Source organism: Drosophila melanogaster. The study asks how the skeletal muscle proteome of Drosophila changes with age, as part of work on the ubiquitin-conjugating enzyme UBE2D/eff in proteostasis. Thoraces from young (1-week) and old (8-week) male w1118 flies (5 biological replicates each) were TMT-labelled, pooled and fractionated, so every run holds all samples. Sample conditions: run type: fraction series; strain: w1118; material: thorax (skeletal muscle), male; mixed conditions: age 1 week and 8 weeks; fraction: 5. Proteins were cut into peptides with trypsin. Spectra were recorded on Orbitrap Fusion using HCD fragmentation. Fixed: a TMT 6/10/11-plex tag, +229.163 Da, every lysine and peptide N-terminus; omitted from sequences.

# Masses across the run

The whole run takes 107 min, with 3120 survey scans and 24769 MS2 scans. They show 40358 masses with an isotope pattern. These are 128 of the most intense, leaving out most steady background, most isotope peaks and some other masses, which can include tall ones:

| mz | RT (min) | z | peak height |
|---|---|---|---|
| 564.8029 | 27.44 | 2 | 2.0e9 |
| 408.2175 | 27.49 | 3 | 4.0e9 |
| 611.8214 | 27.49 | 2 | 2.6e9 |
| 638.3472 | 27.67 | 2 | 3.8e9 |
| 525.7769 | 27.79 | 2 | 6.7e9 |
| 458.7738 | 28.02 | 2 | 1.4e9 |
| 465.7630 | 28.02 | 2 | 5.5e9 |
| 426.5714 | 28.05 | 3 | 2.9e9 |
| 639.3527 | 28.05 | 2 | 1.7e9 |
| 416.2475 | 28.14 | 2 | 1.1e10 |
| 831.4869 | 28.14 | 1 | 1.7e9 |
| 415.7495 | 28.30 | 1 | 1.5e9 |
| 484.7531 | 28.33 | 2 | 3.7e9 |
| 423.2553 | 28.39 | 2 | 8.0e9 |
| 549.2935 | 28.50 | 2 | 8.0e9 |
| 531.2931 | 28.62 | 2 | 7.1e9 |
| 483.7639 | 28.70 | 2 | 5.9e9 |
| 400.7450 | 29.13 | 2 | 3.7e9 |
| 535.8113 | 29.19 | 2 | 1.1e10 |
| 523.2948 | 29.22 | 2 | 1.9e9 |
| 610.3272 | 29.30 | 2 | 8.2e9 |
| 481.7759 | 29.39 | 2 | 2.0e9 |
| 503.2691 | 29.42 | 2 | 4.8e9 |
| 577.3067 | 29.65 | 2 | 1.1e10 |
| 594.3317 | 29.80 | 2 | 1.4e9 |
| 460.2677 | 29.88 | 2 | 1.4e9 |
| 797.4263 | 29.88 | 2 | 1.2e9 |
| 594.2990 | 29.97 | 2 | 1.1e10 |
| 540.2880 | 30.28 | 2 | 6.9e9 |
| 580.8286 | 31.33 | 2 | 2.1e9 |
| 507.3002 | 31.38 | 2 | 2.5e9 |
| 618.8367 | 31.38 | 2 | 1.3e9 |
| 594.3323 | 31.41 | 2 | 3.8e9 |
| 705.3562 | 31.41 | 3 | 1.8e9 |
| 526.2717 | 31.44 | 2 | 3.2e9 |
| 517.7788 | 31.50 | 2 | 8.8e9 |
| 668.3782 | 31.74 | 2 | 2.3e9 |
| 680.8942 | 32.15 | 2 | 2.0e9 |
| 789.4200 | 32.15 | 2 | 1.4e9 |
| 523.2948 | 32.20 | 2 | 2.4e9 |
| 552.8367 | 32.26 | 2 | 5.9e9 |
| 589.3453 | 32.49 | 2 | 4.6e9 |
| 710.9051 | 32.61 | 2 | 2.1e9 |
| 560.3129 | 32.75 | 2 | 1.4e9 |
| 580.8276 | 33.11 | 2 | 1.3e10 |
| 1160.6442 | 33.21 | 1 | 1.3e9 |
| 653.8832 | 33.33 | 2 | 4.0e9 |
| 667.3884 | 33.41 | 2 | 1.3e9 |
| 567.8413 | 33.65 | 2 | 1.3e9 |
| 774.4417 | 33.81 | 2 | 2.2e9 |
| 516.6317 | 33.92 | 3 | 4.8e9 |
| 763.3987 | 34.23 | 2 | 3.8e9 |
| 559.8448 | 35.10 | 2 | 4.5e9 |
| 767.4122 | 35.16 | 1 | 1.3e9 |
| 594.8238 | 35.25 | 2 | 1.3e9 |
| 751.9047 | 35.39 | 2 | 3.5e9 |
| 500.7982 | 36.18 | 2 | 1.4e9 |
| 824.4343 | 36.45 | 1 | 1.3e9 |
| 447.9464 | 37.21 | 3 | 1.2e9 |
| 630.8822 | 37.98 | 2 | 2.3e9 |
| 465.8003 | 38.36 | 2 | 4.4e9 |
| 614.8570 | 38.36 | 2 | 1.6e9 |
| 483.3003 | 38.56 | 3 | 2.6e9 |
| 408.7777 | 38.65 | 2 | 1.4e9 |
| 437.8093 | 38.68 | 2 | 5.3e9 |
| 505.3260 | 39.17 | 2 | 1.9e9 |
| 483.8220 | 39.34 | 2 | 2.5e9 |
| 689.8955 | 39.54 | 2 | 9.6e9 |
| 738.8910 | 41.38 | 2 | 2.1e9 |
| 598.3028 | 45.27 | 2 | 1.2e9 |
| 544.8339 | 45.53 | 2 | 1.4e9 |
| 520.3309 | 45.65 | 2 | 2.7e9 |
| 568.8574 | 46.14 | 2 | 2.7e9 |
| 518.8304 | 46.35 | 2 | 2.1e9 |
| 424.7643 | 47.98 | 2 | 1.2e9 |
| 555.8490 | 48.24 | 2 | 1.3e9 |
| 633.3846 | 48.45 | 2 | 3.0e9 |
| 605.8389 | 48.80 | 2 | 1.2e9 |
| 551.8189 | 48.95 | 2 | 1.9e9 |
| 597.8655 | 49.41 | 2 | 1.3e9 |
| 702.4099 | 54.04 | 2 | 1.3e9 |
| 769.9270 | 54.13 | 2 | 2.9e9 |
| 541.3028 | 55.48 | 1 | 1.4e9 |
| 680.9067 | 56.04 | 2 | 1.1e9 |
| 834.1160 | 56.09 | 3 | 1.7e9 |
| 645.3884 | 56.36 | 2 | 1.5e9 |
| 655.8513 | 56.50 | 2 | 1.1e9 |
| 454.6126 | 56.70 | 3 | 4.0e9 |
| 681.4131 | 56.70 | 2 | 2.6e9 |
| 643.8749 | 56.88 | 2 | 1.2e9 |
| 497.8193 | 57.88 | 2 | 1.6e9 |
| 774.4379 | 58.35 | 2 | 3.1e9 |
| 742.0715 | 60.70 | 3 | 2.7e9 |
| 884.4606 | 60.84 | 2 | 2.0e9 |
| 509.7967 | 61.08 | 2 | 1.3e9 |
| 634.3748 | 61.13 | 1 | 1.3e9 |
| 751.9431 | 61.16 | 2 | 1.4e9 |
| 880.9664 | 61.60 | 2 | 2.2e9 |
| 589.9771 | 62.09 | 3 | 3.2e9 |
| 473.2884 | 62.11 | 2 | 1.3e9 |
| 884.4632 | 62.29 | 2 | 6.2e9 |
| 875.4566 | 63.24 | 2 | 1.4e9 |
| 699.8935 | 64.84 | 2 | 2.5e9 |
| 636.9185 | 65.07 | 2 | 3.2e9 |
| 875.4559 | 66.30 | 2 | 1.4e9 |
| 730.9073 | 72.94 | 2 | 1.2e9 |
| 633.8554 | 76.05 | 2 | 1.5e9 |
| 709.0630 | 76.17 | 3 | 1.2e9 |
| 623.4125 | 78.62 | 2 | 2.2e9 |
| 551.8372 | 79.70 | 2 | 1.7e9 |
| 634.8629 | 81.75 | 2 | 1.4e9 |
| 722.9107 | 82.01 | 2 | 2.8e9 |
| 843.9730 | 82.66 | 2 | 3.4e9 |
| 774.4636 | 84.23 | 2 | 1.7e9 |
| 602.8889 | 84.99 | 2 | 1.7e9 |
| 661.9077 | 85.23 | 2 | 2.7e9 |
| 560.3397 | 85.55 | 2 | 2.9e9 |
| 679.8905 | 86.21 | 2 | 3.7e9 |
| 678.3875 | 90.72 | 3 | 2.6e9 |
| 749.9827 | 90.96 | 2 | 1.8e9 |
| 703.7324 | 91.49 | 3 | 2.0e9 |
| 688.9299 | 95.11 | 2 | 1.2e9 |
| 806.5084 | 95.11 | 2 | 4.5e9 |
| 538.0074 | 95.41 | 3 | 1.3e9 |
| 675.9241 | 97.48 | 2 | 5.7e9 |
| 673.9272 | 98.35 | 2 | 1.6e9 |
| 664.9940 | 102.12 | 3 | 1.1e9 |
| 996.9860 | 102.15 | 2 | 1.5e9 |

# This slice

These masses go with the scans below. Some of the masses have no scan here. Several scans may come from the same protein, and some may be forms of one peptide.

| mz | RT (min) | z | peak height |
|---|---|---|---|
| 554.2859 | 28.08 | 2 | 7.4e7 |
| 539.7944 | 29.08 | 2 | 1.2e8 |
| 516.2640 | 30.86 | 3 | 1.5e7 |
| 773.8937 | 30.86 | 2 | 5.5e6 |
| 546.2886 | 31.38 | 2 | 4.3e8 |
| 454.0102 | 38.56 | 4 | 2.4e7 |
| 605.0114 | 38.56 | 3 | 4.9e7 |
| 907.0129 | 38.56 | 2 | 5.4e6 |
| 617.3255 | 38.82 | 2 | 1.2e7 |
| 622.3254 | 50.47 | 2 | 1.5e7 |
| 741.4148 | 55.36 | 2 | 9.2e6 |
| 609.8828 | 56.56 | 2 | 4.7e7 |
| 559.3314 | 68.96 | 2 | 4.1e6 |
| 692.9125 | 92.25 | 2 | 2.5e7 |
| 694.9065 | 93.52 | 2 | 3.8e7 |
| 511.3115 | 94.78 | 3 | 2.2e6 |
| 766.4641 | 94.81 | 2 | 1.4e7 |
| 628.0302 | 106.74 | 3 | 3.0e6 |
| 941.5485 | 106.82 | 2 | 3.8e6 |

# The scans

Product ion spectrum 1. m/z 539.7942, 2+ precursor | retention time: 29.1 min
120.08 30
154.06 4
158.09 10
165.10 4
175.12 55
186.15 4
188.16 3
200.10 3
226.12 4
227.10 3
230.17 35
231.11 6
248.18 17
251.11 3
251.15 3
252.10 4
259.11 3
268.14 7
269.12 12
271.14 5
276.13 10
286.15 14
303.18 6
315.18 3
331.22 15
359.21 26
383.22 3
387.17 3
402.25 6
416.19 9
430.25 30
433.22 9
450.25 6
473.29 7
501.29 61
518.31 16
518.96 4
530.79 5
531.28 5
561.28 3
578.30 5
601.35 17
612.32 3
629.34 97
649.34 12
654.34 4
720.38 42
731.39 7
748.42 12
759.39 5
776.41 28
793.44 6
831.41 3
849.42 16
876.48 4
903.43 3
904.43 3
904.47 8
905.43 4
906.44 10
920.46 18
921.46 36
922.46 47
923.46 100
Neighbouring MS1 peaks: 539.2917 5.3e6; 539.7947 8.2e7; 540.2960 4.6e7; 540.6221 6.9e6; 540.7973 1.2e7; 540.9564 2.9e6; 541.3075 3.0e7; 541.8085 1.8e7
ID: EAAQFQR
Estimated confidence: confident, 99%
Source protein: Limpet, isoform K (Lmpt, Q7KUQ6)
Assigned peaks: {"120.08": "imm. F", "158.09": "y1-NH3", "175.12": "y1", "200.10": "AQ internal", "230.17": "cleaved tag", "271.14": "AAQ internal", "276.13": "QF internal", "286.15": "y2-NH3", "303.18": "y2", "331.22": "a1", "359.21": "b1", "402.25": "a2", "430.25": "b2", "433.22": "y3-NH3", "450.25": "y3", "473.29": "a3", "501.29": "b3", "530.79": "parent-H2O^2", "531.28": "parent-NH3^2", "561.28": "y4-NH3", "578.30": "y4", "601.35": "a4", "612.32": "b4-NH3", "629.34": "b4", "649.34": "y5", "720.38": "y6", "748.42": "a5", "759.39": "b5-NH3", "776.41": "b5", "876.48": "a6", "904.47": "b6"}

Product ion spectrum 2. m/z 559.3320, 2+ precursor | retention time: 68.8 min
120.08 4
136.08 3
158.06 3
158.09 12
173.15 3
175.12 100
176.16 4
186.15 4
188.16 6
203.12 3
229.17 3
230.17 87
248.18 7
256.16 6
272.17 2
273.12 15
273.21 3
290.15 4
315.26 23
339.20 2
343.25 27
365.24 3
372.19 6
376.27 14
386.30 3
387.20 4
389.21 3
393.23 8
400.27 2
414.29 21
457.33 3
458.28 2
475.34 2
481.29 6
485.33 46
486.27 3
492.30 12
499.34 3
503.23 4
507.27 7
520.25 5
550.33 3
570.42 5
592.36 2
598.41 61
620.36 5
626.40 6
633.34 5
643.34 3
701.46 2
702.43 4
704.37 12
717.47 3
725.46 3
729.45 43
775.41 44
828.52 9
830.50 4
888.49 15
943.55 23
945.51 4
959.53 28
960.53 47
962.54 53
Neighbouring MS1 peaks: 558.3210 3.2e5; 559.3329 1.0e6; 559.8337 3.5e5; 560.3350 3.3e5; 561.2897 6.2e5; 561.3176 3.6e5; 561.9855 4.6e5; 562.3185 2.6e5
ID: IAAIMVDR
Estimated confidence: confident, 99%
Source protein: MIP04810p (CG14523-RA, C1C550)
Assigned peaks: {"158.09": "y1-NH3", "175.12": "y1", "230.17": "cleaved tag", "256.16": "AAI internal", "273.12": "y2-NH3", "290.15": "y2", "315.26": "a1", "343.25": "b1", "372.19": "y3-NH3", "386.30": "a2", "387.20": "AAIM internal", "389.21": "y3", "414.29": "b2", "457.33": "a3", "485.33": "b3", "503.23": "y4-NH3", "520.25": "y4", "550.33": "parent-H2O^2", "570.42": "a4", "598.41": "b4", "633.34": "y5", "701.46": "a5", "704.37": "y6", "729.45": "b5", "775.41": "y7", "828.52": "b6", "943.55": "b7"}

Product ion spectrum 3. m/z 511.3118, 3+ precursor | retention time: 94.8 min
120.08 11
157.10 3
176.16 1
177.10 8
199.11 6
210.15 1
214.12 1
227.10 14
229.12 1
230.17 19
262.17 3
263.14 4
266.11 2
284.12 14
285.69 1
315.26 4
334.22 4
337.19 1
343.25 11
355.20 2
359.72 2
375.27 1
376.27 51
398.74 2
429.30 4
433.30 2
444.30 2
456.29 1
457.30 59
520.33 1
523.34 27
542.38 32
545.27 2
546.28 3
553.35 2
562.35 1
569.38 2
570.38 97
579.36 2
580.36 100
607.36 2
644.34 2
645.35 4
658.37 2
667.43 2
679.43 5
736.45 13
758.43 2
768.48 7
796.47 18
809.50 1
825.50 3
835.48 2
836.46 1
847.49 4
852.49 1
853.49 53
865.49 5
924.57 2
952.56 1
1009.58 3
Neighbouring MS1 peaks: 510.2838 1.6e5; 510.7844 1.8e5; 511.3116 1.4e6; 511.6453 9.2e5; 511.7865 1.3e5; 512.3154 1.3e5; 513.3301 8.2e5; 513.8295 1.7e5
ID: LNLPEGVGFK
Estimated confidence: confident, 99%
Source protein: Peptidylglycine alpha-hydroxylating monooxygenase (Phm, O01404)
Assigned peaks: {"120.08": "imm. F", "157.10": "GV internal", "199.11": "PE-CO internal", "214.12": "GVG internal", "227.10": "PE internal", "230.17": "cleaved tag", "262.17": "y2^2", "266.11": "PEG-H2O internal", "284.12": "PEG internal", "315.26": "a1", "343.25": "b1", "376.27": "y1", "429.30": "a2", "457.30": "b2", "523.34": "y2", "542.38": "a3", "553.35": "b3-NH3", "562.35": "y3-H2O", "570.38": "b3", "580.36": "y3", "667.43": "b4", "679.43": "y4", "736.45": "y5", "768.48": "a5", "796.47": "b5", "825.50": "a6", "835.48": "b6-H2O", "836.46": "b6-NH3", "847.49": "y6-H2O", "853.49": "b6", "865.49": "y6", "924.57": "a7", "952.56": "b7", "1009.58": "b8"}

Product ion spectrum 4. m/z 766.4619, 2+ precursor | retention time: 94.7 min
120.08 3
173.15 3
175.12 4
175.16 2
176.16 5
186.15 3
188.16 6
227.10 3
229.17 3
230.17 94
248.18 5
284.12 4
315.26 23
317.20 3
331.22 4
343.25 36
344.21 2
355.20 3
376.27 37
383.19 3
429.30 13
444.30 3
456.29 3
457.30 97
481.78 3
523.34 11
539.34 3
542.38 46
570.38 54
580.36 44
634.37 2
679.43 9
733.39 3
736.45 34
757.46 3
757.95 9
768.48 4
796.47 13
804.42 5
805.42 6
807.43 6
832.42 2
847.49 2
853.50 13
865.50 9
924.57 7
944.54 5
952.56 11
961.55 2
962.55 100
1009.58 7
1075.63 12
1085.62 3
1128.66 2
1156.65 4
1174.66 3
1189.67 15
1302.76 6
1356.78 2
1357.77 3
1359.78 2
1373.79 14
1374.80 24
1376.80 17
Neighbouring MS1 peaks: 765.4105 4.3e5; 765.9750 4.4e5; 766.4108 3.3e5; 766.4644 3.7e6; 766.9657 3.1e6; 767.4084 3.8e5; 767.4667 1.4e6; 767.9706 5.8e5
The same neutral mass as scan 3, at another charge and at about the same time. Recurring here: that scan's b7, b8, y1, y2, y3, y4, y5 and y6.
ID: LNLPEGVGFK
Estimated confidence: confident, 99%
Source protein: Peptidylglycine alpha-hydroxylating monooxygenase (Phm, O01404)
Assigned peaks: {"120.08": "imm. F", "227.10": "PE internal", "230.17": "cleaved tag", "284.12": "PEG internal", "315.26": "a1", "343.25": "b1", "376.27": "y1", "383.19": "PEGV internal", "429.30": "a2", "457.30": "b2", "481.78": "y7^2", "523.34": "y2", "542.38": "a3", "570.38": "b3", "580.36": "y3", "679.43": "y4", "736.45": "y5", "757.46": "parent-H2O^2", "757.95": "parent-NH3^2", "768.48": "a5", "796.47": "b5", "847.49": "y6-H2O", "853.50": "b6", "865.50": "y6", "924.57": "a7", "944.54": "y7-H2O", "952.56": "b7", "962.55": "y7", "1009.58": "b8", "1075.63": "y8", "1128.66": "a9", "1156.65": "b9", "1189.67": "y9"}

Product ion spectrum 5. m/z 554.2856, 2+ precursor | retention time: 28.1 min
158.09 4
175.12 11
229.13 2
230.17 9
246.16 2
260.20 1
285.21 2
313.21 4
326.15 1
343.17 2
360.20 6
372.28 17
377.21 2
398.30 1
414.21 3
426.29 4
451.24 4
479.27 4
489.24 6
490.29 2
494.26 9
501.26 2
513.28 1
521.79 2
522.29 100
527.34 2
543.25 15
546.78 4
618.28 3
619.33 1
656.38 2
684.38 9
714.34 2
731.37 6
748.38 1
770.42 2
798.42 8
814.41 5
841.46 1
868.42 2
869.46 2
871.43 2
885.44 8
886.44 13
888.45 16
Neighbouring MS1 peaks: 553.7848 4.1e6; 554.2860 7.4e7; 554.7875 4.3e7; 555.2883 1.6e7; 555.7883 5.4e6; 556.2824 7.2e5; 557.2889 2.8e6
ID: M(+15.99)IEENAR
Estimated confidence: confident, 99%
Source protein: Limpet, isoform K (Lmpt, Q7KUQ6)
Assigned peaks: {"158.09": "y1-NH3", "175.12": "y1", "229.13": "y2-NH3", "230.17": "cleaved tag", "246.16": "y2", "343.17": "y3-NH3", "360.20": "y3", "377.21": "b1", "426.29": "b2-CH4SO", "489.24": "y4", "490.29": "b2", "522.29": "parent-CH4SO^2", "618.28": "y5", "619.33": "b3", "684.38": "b4-CH4SO", "714.34": "y6-NH3", "731.37": "y6", "748.38": "b4", "798.42": "b5-CH4SO", "869.46": "b6-CH4SO"}

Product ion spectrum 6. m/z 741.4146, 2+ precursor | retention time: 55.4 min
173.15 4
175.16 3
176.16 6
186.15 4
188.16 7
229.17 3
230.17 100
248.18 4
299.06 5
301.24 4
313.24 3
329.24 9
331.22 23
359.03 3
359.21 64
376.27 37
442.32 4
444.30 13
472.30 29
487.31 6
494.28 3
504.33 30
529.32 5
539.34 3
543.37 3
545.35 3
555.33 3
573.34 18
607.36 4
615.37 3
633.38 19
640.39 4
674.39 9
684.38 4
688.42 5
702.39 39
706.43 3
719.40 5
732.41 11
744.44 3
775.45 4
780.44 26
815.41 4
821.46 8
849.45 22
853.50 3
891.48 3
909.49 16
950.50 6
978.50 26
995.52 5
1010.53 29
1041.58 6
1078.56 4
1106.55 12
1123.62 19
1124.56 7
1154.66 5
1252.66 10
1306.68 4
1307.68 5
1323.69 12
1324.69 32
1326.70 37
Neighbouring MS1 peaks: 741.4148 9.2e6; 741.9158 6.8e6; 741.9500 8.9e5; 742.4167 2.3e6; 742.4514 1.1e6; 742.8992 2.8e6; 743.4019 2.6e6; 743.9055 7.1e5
ID: EITEFEQK
Estimated confidence: confident, 99%
Source protein: MIP04810p (CG14523-RA, C1C550)
Assigned peaks: {"230.17": "cleaved tag", "331.22": "a1", "359.21": "b1", "376.27": "y1", "444.30": "a2", "472.30": "b2", "487.31": "y2-NH3", "504.33": "y2", "545.35": "a3", "555.33": "b3-H2O", "573.34": "b3", "615.37": "y3-H2O", "633.38": "y3", "674.39": "a4", "684.38": "b4-H2O", "702.39": "b4", "732.41": "parent-H2O^2", "780.44": "y4", "821.46": "a5", "849.45": "b5", "891.48": "y5-H2O", "909.49": "y5", "950.50": "a6", "978.50": "b6", "1010.53": "y6", "1078.56": "a7", "1106.55": "b7", "1123.62": "y7"}
Probable second peptide in the scan: VITSGGVTYK (2+, m/z 741.95): b2 442.32, y2 539.34, b3 543.37, y3 640.39, b6 744.44, y6 853.50, y8 1041.58, y9 1154.66

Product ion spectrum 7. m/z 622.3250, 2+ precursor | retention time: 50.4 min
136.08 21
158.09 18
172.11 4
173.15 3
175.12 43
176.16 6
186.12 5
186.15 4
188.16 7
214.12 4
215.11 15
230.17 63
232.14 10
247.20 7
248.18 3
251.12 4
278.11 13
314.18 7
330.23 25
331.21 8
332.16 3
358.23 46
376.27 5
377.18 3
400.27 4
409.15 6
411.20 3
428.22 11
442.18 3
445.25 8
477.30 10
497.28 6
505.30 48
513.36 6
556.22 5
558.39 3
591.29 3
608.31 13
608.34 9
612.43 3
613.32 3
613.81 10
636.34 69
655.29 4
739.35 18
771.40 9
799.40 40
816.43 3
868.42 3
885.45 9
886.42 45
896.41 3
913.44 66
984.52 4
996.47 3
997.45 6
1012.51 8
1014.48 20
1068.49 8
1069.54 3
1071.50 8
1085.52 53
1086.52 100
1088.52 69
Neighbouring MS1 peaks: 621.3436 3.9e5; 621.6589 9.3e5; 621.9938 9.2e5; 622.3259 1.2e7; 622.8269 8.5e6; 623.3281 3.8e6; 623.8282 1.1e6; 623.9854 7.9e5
ID: QFMYNVGR
Estimated confidence: confident, 99%
Source protein: LD43819p (Dmel\CG1416, Q9V9Q4)
Assigned peaks: {"136.08": "imm. Y", "158.09": "y1-NH3", "175.12": "y1", "186.12": "NV-CO internal", "214.12": "NV internal", "215.11": "y2-NH3", "230.17": "cleaved tag", "232.14": "y2", "278.11": "YN internal", "314.18": "y3-NH3", "330.23": "a1", "331.21": "y3", "358.23": "b1", "377.18": "YNV internal", "409.15": "MYN internal", "428.22": "y4-NH3", "442.18": "FMY internal", "445.25": "y4", "477.30": "a2", "505.30": "b2", "556.22": "FMYN internal", "591.29": "y5-NH3", "608.31": "y5", "608.34": "a3", "613.32": "parent-H2O^2", "613.81": "parent-NH3^2", "636.34": "b3", "739.35": "y6", "771.40": "a4", "799.40": "b4", "885.45": "a5", "886.42": "y7", "896.41": "b5-NH3", "913.44": "b5", "984.52": "a6", "1012.51": "b6", "1069.54": "b7"}

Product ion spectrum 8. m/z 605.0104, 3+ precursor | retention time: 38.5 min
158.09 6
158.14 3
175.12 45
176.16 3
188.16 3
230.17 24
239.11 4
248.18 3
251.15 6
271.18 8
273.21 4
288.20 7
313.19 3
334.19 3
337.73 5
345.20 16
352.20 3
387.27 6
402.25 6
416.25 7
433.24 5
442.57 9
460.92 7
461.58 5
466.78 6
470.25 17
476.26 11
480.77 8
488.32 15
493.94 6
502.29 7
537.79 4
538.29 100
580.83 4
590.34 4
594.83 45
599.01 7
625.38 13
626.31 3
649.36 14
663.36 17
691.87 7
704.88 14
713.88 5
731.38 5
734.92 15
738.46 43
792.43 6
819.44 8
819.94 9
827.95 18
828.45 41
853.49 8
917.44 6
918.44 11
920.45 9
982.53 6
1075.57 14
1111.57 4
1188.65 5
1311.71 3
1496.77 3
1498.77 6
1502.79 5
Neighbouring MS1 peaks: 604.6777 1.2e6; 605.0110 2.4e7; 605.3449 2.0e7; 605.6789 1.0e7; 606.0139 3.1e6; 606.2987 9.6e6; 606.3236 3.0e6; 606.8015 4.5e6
ID: DKEEDLHTVLR
Estimated confidence: confident, 99%
Source protein: Protein deacetylase HDAC6 (HDAC6, M9PJN5)
Assigned peaks: {"158.09": "y1-NH3", "175.12": "y1", "230.17": "cleaved tag", "239.11": "HT internal", "251.15": "LH internal", "271.18": "y2-NH3", "288.20": "y2", "313.19": "y5^2", "334.19": "LHT-H2O internal", "345.20": "b1", "352.20": "LHT internal", "387.27": "y3", "416.25": "b3^2", "480.77": "b4^2", "488.32": "y4", "538.29": "b5^2", "594.83": "b6^2", "599.01": "parent-H2O^3", "625.38": "y5", "663.36": "b7^2", "704.88": "b8-H2O^2", "713.88": "b8^2", "731.38": "KEED internal", "734.92": "y10^2", "738.46": "y6", "853.49": "y7", "982.53": "y8", "1075.57": "b5", "1111.57": "y9", "1188.65": "b6"}

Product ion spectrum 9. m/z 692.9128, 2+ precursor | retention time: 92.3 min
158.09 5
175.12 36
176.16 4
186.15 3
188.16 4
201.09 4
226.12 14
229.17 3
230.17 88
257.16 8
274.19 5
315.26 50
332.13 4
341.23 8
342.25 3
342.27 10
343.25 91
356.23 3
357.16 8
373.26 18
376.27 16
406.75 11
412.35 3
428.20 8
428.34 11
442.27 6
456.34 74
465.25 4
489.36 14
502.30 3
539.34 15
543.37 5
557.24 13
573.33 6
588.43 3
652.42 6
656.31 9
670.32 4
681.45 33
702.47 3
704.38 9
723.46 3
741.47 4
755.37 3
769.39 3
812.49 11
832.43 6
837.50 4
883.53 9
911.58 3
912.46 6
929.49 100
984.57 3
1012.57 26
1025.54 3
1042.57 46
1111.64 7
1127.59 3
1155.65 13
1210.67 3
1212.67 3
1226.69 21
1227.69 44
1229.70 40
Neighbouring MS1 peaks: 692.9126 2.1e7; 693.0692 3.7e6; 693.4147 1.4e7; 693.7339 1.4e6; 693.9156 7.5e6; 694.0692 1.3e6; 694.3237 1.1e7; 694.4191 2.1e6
ID: ILPQMAEVVR
Estimated confidence: confident, 99%
Source protein: AT04450p (CG11891, Q8T4C5)
Assigned peaks: {"158.09": "y1-NH3", "175.12": "y1", "201.09": "AE internal", "226.12": "PQ internal", "230.17": "cleaved tag", "257.16": "y2-NH3", "274.19": "y2", "315.26": "a1", "332.13": "MAE internal", "343.25": "b1", "356.23": "y3-NH3", "357.16": "PQM internal", "373.26": "y3", "428.20": "PQMA internal", "428.34": "a2", "456.34": "b2", "465.25": "y8^2", "502.30": "y4", "557.24": "PQMAE internal", "573.33": "y5", "656.31": "PQMAEV internal", "681.45": "b4", "704.38": "y6", "812.49": "b5", "832.43": "y7", "883.53": "b6", "912.46": "y8-NH3", "929.49": "y8", "984.57": "a7", "1012.57": "b7", "1025.54": "y9-NH3", "1042.57": "y9", "1111.64": "b8"}

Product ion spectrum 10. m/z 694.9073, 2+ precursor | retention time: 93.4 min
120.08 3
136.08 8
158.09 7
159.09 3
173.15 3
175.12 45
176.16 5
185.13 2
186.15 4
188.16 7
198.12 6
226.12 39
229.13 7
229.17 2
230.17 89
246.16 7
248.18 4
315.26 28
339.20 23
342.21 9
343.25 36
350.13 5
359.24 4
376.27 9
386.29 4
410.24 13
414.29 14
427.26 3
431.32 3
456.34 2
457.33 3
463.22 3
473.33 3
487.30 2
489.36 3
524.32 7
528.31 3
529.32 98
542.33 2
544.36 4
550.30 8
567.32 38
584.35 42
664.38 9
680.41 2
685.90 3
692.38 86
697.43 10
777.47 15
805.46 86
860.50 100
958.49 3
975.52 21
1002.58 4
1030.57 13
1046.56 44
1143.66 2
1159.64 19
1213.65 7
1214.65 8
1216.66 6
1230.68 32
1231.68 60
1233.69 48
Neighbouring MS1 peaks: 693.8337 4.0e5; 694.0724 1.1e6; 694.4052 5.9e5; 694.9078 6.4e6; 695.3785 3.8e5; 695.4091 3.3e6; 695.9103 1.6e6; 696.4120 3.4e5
ID: LADYIPQLAR
Estimated confidence: confident, 99%
Source protein: glutaminase (Gls, Q1RL13)
Assigned peaks: {"136.08": "imm. Y", "158.09": "y1-NH3", "175.12": "y1", "185.13": "LA internal", "198.12": "PQ-CO internal", "226.12": "PQ internal", "229.13": "y2-NH3", "230.17": "cleaved tag", "246.16": "y2", "315.26": "a1", "339.20": "IPQ internal", "342.21": "y3-NH3", "343.25": "b1", "350.13": "ADY internal", "359.24": "y3", "386.29": "a2", "410.24": "PQLA internal", "414.29": "b2", "463.22": "ADYI internal", "487.30": "y4", "529.32": "b3", "567.32": "y5-NH3", "584.35": "y5", "664.38": "a4", "680.41": "y6-NH3", "685.90": "parent-H2O^2", "692.38": "b4", "697.43": "y6", "777.47": "a5", "805.46": "b5", "860.50": "y7", "958.49": "y8-NH3", "975.52": "y8", "1002.58": "a7", "1030.57": "b7", "1046.56": "y9", "1143.66": "b8"}

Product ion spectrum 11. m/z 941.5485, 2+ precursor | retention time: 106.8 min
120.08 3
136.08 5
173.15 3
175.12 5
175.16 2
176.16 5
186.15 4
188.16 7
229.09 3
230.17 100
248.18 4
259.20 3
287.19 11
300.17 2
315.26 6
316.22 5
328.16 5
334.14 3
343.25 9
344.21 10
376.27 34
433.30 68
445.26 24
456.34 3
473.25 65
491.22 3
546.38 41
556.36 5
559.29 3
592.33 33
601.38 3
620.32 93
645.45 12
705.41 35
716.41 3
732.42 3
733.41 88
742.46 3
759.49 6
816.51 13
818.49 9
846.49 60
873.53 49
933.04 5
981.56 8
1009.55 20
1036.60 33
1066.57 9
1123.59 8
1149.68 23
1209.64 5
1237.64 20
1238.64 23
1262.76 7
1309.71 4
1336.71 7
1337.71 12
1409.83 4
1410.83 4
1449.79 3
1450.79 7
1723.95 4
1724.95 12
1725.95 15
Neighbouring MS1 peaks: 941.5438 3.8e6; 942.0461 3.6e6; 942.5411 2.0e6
ID: GGEFILYGGNVLGK
Estimated confidence: confident, 99%
Source protein: LD43819p (Dmel\CG1416, Q9V9Q4)
Assigned peaks: {"120.08": "imm. F", "136.08": "imm. Y", "229.09": "GGN internal", "230.17": "cleaved tag", "259.20": "a1", "287.19": "b1", "316.22": "a2", "328.16": "GGNV internal", "334.14": "GEF internal", "344.21": "b2", "376.27": "y1", "433.30": "y2", "445.26": "a3", "473.25": "b3", "546.38": "y3", "592.33": "a4", "620.32": "b4", "645.45": "y4", "705.41": "a5", "733.41": "b5", "742.46": "y5-NH3", "759.49": "y5", "816.51": "y6", "818.49": "a6", "846.49": "b6", "873.53": "y7", "981.56": "a7", "1009.55": "b7", "1036.60": "y8", "1066.57": "b8", "1123.59": "b9", "1149.68": "y9", "1209.64": "a10", "1237.64": "b10", "1238.64": "b10 M+1", "1262.76": "y10", "1336.71": "b11", "1337.71": "b11 M+1", "1409.83": "y11", "1410.83": "y11 M+1", "1449.79": "b12"}

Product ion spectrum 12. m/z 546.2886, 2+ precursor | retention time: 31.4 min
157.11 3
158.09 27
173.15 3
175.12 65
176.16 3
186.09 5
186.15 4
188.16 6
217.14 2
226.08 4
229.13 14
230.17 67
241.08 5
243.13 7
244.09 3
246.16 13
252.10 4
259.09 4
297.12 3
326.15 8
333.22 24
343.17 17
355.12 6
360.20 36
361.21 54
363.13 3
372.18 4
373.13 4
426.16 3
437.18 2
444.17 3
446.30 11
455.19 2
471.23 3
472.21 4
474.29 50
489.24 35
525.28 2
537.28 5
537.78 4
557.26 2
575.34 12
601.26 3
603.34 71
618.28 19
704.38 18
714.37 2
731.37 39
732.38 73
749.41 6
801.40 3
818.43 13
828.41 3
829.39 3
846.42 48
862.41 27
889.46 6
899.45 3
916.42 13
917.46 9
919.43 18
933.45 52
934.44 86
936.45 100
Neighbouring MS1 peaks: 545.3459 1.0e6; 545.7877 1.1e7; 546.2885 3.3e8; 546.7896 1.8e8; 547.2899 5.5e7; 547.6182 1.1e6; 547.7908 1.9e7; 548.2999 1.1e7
Relative to scan 5, this peptide measures about 15.99 Da lighter. Shared peaks include that scan's y1, y2, y3, y4, y5 and y6. Moved by the same mass: scan 5's b1 to 361.21, b2 to 474.29, b3 to 603.34, b4 to 732.38.
ID: MIEENAR
Estimated confidence: confident, 99%
Source protein: Limpet, isoform K (Lmpt, Q7KUQ6)
Assigned peaks: {"157.11": "y1-H2O", "158.09": "y1-NH3", "175.12": "y1", "186.09": "NA internal", "226.08": "EN-H2O internal", "229.13": "y2-NH3", "230.17": "cleaved tag", "241.08": "EE-H2O internal", "243.13": "IE internal", "244.09": "EN internal", "246.16": "y2", "259.09": "EE internal", "333.22": "a1", "343.17": "y3-NH3", "355.12": "EEN-H2O internal", "360.20": "y3", "361.21": "b1", "372.18": "IEE internal", "373.13": "EEN internal", "444.17": "EENA internal", "446.30": "a2", "471.23": "y4-H2O", "472.21": "y4-NH3", "474.29": "b2", "489.24": "y4", "537.28": "parent-H2O^2", "537.78": "parent-NH3^2", "575.34": "a3", "601.26": "y5-NH3", "603.34": "b3", "618.28": "y5", "704.38": "a4", "714.37": "b4-H2O", "731.37": "y6", "732.38": "b4", "818.43": "a5", "828.41": "b5-H2O", "829.39": "b5-NH3", "846.42": "b5", "889.46": "a6", "899.45": "b6-H2O", "917.46": "b6"}

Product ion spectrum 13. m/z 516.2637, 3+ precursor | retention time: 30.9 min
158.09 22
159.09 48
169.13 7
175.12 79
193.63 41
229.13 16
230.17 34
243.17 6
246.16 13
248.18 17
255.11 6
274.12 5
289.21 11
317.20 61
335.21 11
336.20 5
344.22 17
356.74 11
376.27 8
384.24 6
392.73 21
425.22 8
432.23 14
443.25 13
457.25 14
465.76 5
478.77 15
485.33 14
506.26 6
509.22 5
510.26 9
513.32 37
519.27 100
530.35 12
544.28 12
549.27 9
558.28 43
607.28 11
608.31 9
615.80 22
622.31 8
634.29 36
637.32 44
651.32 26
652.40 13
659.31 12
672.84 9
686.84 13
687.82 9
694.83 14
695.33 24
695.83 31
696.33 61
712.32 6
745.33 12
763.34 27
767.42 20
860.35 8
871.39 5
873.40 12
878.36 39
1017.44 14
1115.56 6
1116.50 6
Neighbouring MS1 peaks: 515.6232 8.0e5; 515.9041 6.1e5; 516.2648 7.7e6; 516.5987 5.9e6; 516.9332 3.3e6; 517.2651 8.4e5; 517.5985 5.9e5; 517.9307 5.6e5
ID: SPVRDEDSWAR
Estimated confidence: confident, 99%
Source protein: Limpet, isoform K (Lmpt, Q7KUQ6)
Assigned peaks: {"158.09": "y1-NH3", "159.09": "imm. W", "175.12": "y1", "229.13": "y2-NH3", "230.17": "cleaved tag", "246.16": "y2", "274.12": "SW internal", "289.21": "a1", "317.20": "b1", "335.21": "b4^2", "392.73": "b5^2", "432.23": "y3", "457.25": "b6^2", "485.33": "a3", "509.22": "y8-NH3^2", "510.26": "parent-H2O^3", "513.32": "b3", "519.27": "y4", "549.27": "b8-H2O^2", "558.28": "b8^2", "607.28": "y10-NH3^2", "615.80": "y10^2", "634.29": "y5", "651.32": "b9^2", "652.40": "b4-NH3", "686.84": "b10^2", "712.32": "PVRDED internal", "745.33": "y6-H2O", "763.34": "y6", "767.42": "b5-NH3", "860.35": "y7-H2O", "878.36": "y7", "1017.44": "y8-NH3", "1115.56": "b8", "1116.50": "y9-NH3"}

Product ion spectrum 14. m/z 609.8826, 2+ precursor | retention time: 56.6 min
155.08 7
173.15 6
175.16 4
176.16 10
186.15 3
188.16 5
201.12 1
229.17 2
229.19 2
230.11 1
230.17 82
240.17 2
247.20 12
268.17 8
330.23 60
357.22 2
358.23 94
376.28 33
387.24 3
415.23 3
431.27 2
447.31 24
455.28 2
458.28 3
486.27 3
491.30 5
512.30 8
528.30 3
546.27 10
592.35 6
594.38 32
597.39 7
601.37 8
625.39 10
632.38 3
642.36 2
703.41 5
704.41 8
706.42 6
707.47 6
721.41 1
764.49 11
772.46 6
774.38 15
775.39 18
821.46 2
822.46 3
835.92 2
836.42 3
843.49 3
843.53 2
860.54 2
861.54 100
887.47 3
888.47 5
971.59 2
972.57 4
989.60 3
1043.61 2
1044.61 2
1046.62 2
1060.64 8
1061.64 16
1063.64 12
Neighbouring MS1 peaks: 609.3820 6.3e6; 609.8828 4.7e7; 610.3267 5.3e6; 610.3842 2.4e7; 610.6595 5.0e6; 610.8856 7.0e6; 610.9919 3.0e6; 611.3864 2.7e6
ID: QPGIFAK
Estimated confidence: confident, 99%
Source protein: AT04450p (CG11891, Q8T4C5)
Assigned peaks: {"155.08": "PG internal", "230.17": "cleaved tag", "268.17": "PGI internal", "330.23": "a1", "358.23": "b1", "376.28": "y1", "415.23": "PGIF internal", "431.27": "y6^2", "447.31": "y2", "455.28": "b2", "486.27": "PGIFA internal", "512.30": "b3", "594.38": "y3", "597.39": "a4", "601.37": "parent-NH3^2", "625.39": "b4", "707.47": "y4", "764.49": "y5", "772.46": "b5", "843.49": "b6", "861.54": "y6"}

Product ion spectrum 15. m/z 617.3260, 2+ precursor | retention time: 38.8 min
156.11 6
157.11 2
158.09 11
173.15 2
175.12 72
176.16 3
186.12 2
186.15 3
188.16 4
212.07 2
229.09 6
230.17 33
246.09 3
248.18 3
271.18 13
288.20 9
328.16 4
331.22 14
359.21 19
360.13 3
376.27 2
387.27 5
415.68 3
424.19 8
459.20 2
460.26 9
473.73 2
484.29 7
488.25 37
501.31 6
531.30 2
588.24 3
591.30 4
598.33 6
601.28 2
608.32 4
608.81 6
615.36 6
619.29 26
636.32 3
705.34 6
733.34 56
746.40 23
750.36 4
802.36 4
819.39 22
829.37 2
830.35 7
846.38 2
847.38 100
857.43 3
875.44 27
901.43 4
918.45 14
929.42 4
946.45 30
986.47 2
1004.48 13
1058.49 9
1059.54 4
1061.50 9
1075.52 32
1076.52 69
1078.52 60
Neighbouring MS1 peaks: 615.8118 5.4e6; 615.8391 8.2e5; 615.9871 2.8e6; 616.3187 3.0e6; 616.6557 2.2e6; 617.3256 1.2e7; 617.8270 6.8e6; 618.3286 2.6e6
ID: EEMNNVLR
Estimated confidence: confident, 99%
Source protein: alpha-glucosidase (Mal-A4, A1Z7E8)
Assigned peaks: {"157.11": "y1-H2O", "158.09": "y1-NH3", "175.12": "y1", "229.09": "NN internal", "230.17": "cleaved tag", "246.09": "MN internal", "271.18": "y2-NH3", "288.20": "y2", "328.16": "NNV internal", "331.22": "a1", "359.21": "b1", "360.13": "MNN internal", "387.27": "y3", "459.20": "MNNV internal", "460.26": "a2", "484.29": "y4-NH3", "488.25": "b2", "501.31": "y4", "591.30": "a3", "598.33": "y5-NH3", "601.28": "b3-H2O", "608.32": "parent-H2O^2", "608.81": "parent-NH3^2", "615.36": "y5", "619.29": "b3", "705.34": "a4", "733.34": "b4", "746.40": "y6", "819.39": "a5", "829.37": "b5-H2O", "830.35": "b5-NH3", "847.38": "b5", "857.43": "y7-H2O", "875.44": "y7", "918.45": "a6", "929.42": "b6-NH3", "946.45": "b6", "1059.54": "b7"}

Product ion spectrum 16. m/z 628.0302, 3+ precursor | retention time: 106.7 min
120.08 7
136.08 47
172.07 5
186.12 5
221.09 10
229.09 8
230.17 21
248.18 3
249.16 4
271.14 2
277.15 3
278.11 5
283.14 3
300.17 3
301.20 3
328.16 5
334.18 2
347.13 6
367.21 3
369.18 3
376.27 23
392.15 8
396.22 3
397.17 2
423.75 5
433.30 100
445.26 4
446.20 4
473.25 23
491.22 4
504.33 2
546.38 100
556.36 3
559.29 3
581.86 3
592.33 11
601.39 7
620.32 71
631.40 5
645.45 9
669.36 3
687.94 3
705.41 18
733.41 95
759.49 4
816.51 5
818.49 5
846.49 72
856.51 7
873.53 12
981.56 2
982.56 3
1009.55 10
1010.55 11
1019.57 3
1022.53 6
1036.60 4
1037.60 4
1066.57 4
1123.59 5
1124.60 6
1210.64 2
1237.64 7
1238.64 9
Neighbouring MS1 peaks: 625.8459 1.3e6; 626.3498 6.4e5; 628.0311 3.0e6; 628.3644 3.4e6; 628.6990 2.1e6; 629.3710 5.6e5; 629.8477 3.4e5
The same neutral mass as scan 11, in a different charge state and at about the same time. The peaks in common include scan 11's y1, y2, y3, y4, y5, y6, y7 and y8.
ID: GGEFILYGGNVLGK
Estimated confidence: confident, 99%
Source protein: LD43819p (Dmel\CG1416, Q9V9Q4)
Assigned peaks: {"120.08": "imm. F", "136.08": "imm. Y", "172.07": "GN internal", "221.09": "YG internal", "229.09": "GGN internal", "230.17": "cleaved tag", "249.16": "LY-CO internal", "271.14": "GNV internal", "277.15": "LY internal", "278.11": "YGG internal", "328.16": "GGNV internal", "334.18": "LYG internal", "376.27": "y1", "392.15": "YGGN internal", "433.30": "y2", "445.26": "a3", "473.25": "b3", "546.38": "y3", "592.33": "a4", "620.32": "b4", "645.45": "y4", "705.41": "a5", "733.41": "b5", "759.49": "y5", "816.51": "y6", "818.49": "a6", "846.49": "b6", "856.51": "y7-NH3", "873.53": "y7", "981.56": "a7", "982.56": "a7 M+1", "1009.55": "b7", "1010.55": "b7 M+1", "1019.57": "y8-NH3", "1036.60": "y8", "1037.60": "y8 M+1", "1066.57": "b8", "1123.59": "b9", "1124.60": "b9 M+1", "1237.64": "b10", "1238.64": "b10 M+1"}

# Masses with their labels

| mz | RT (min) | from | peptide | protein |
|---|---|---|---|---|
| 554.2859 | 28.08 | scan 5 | M(+15.99)IEENAR | Lmpt |
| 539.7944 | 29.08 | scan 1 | EAAQFQR | Lmpt |
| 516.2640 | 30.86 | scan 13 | SPVRDEDSWAR | Lmpt |
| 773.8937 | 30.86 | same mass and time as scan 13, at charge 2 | SPVRDEDSWAR | Lmpt |
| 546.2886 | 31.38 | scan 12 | MIEENAR | Lmpt |
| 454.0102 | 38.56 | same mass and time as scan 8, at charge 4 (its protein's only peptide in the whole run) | DKEEDLHTVLR | HDAC6 (rests on one peptide) |
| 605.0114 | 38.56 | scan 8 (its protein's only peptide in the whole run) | DKEEDLHTVLR | HDAC6 (rests on one peptide) |
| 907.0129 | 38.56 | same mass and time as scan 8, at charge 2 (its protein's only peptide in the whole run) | DKEEDLHTVLR | HDAC6 (rests on one peptide) |
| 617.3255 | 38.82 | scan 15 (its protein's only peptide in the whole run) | EEMNNVLR | Mal-A4 (rests on one peptide) |
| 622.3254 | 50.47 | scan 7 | QFMYNVGR | LD43819p (Q9V9Q4) |
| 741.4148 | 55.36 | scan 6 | EITEFEQK | MIP04810p (C1C550) |
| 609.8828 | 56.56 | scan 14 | QPGIFAK | AT04450p (Q8T4C5) |
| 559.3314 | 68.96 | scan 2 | IAAIMVDR | MIP04810p (C1C550) |
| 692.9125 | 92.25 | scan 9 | ILPQMAEVVR | AT04450p (Q8T4C5) |
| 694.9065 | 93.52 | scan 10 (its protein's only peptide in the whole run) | LADYIPQLAR | Gls (rests on one peptide) |
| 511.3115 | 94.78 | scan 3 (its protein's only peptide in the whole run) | LNLPEGVGFK | Phm (rests on one peptide) |
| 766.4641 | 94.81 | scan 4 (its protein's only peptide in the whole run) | LNLPEGVGFK | Phm (rests on one peptide) |
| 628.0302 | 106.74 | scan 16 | GGEFILYGGNVLGK | LD43819p (Q9V9Q4) |
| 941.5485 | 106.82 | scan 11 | GGEFILYGGNVLGK | LD43819p (Q9V9Q4) |

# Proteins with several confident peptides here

- Scans 1, 5, 12 and 13: 3 peptides of Limpet, isoform K (Lmpt, Q7KUQ6). These scans cover residues 337-343, 1312-1318 and 1522-1532 of its 2147 residues.
- Scans 2 and 6: 2 peptides of MIP04810p (CG14523-RA, C1C550). These scans cover residues 256-271 of its 675 residues.
- Scans 7, 11 and 16: 2 peptides of LD43819p (Dmel\CG1416, Q9V9Q4). These scans cover residues 137-144 and 260-273 of its 354 residues.
- Scans 9 and 14: 2 peptides of AT04450p (CG11891, Q8T4C5). These scans cover residues 107-116 and 184-190 of its 420 residues.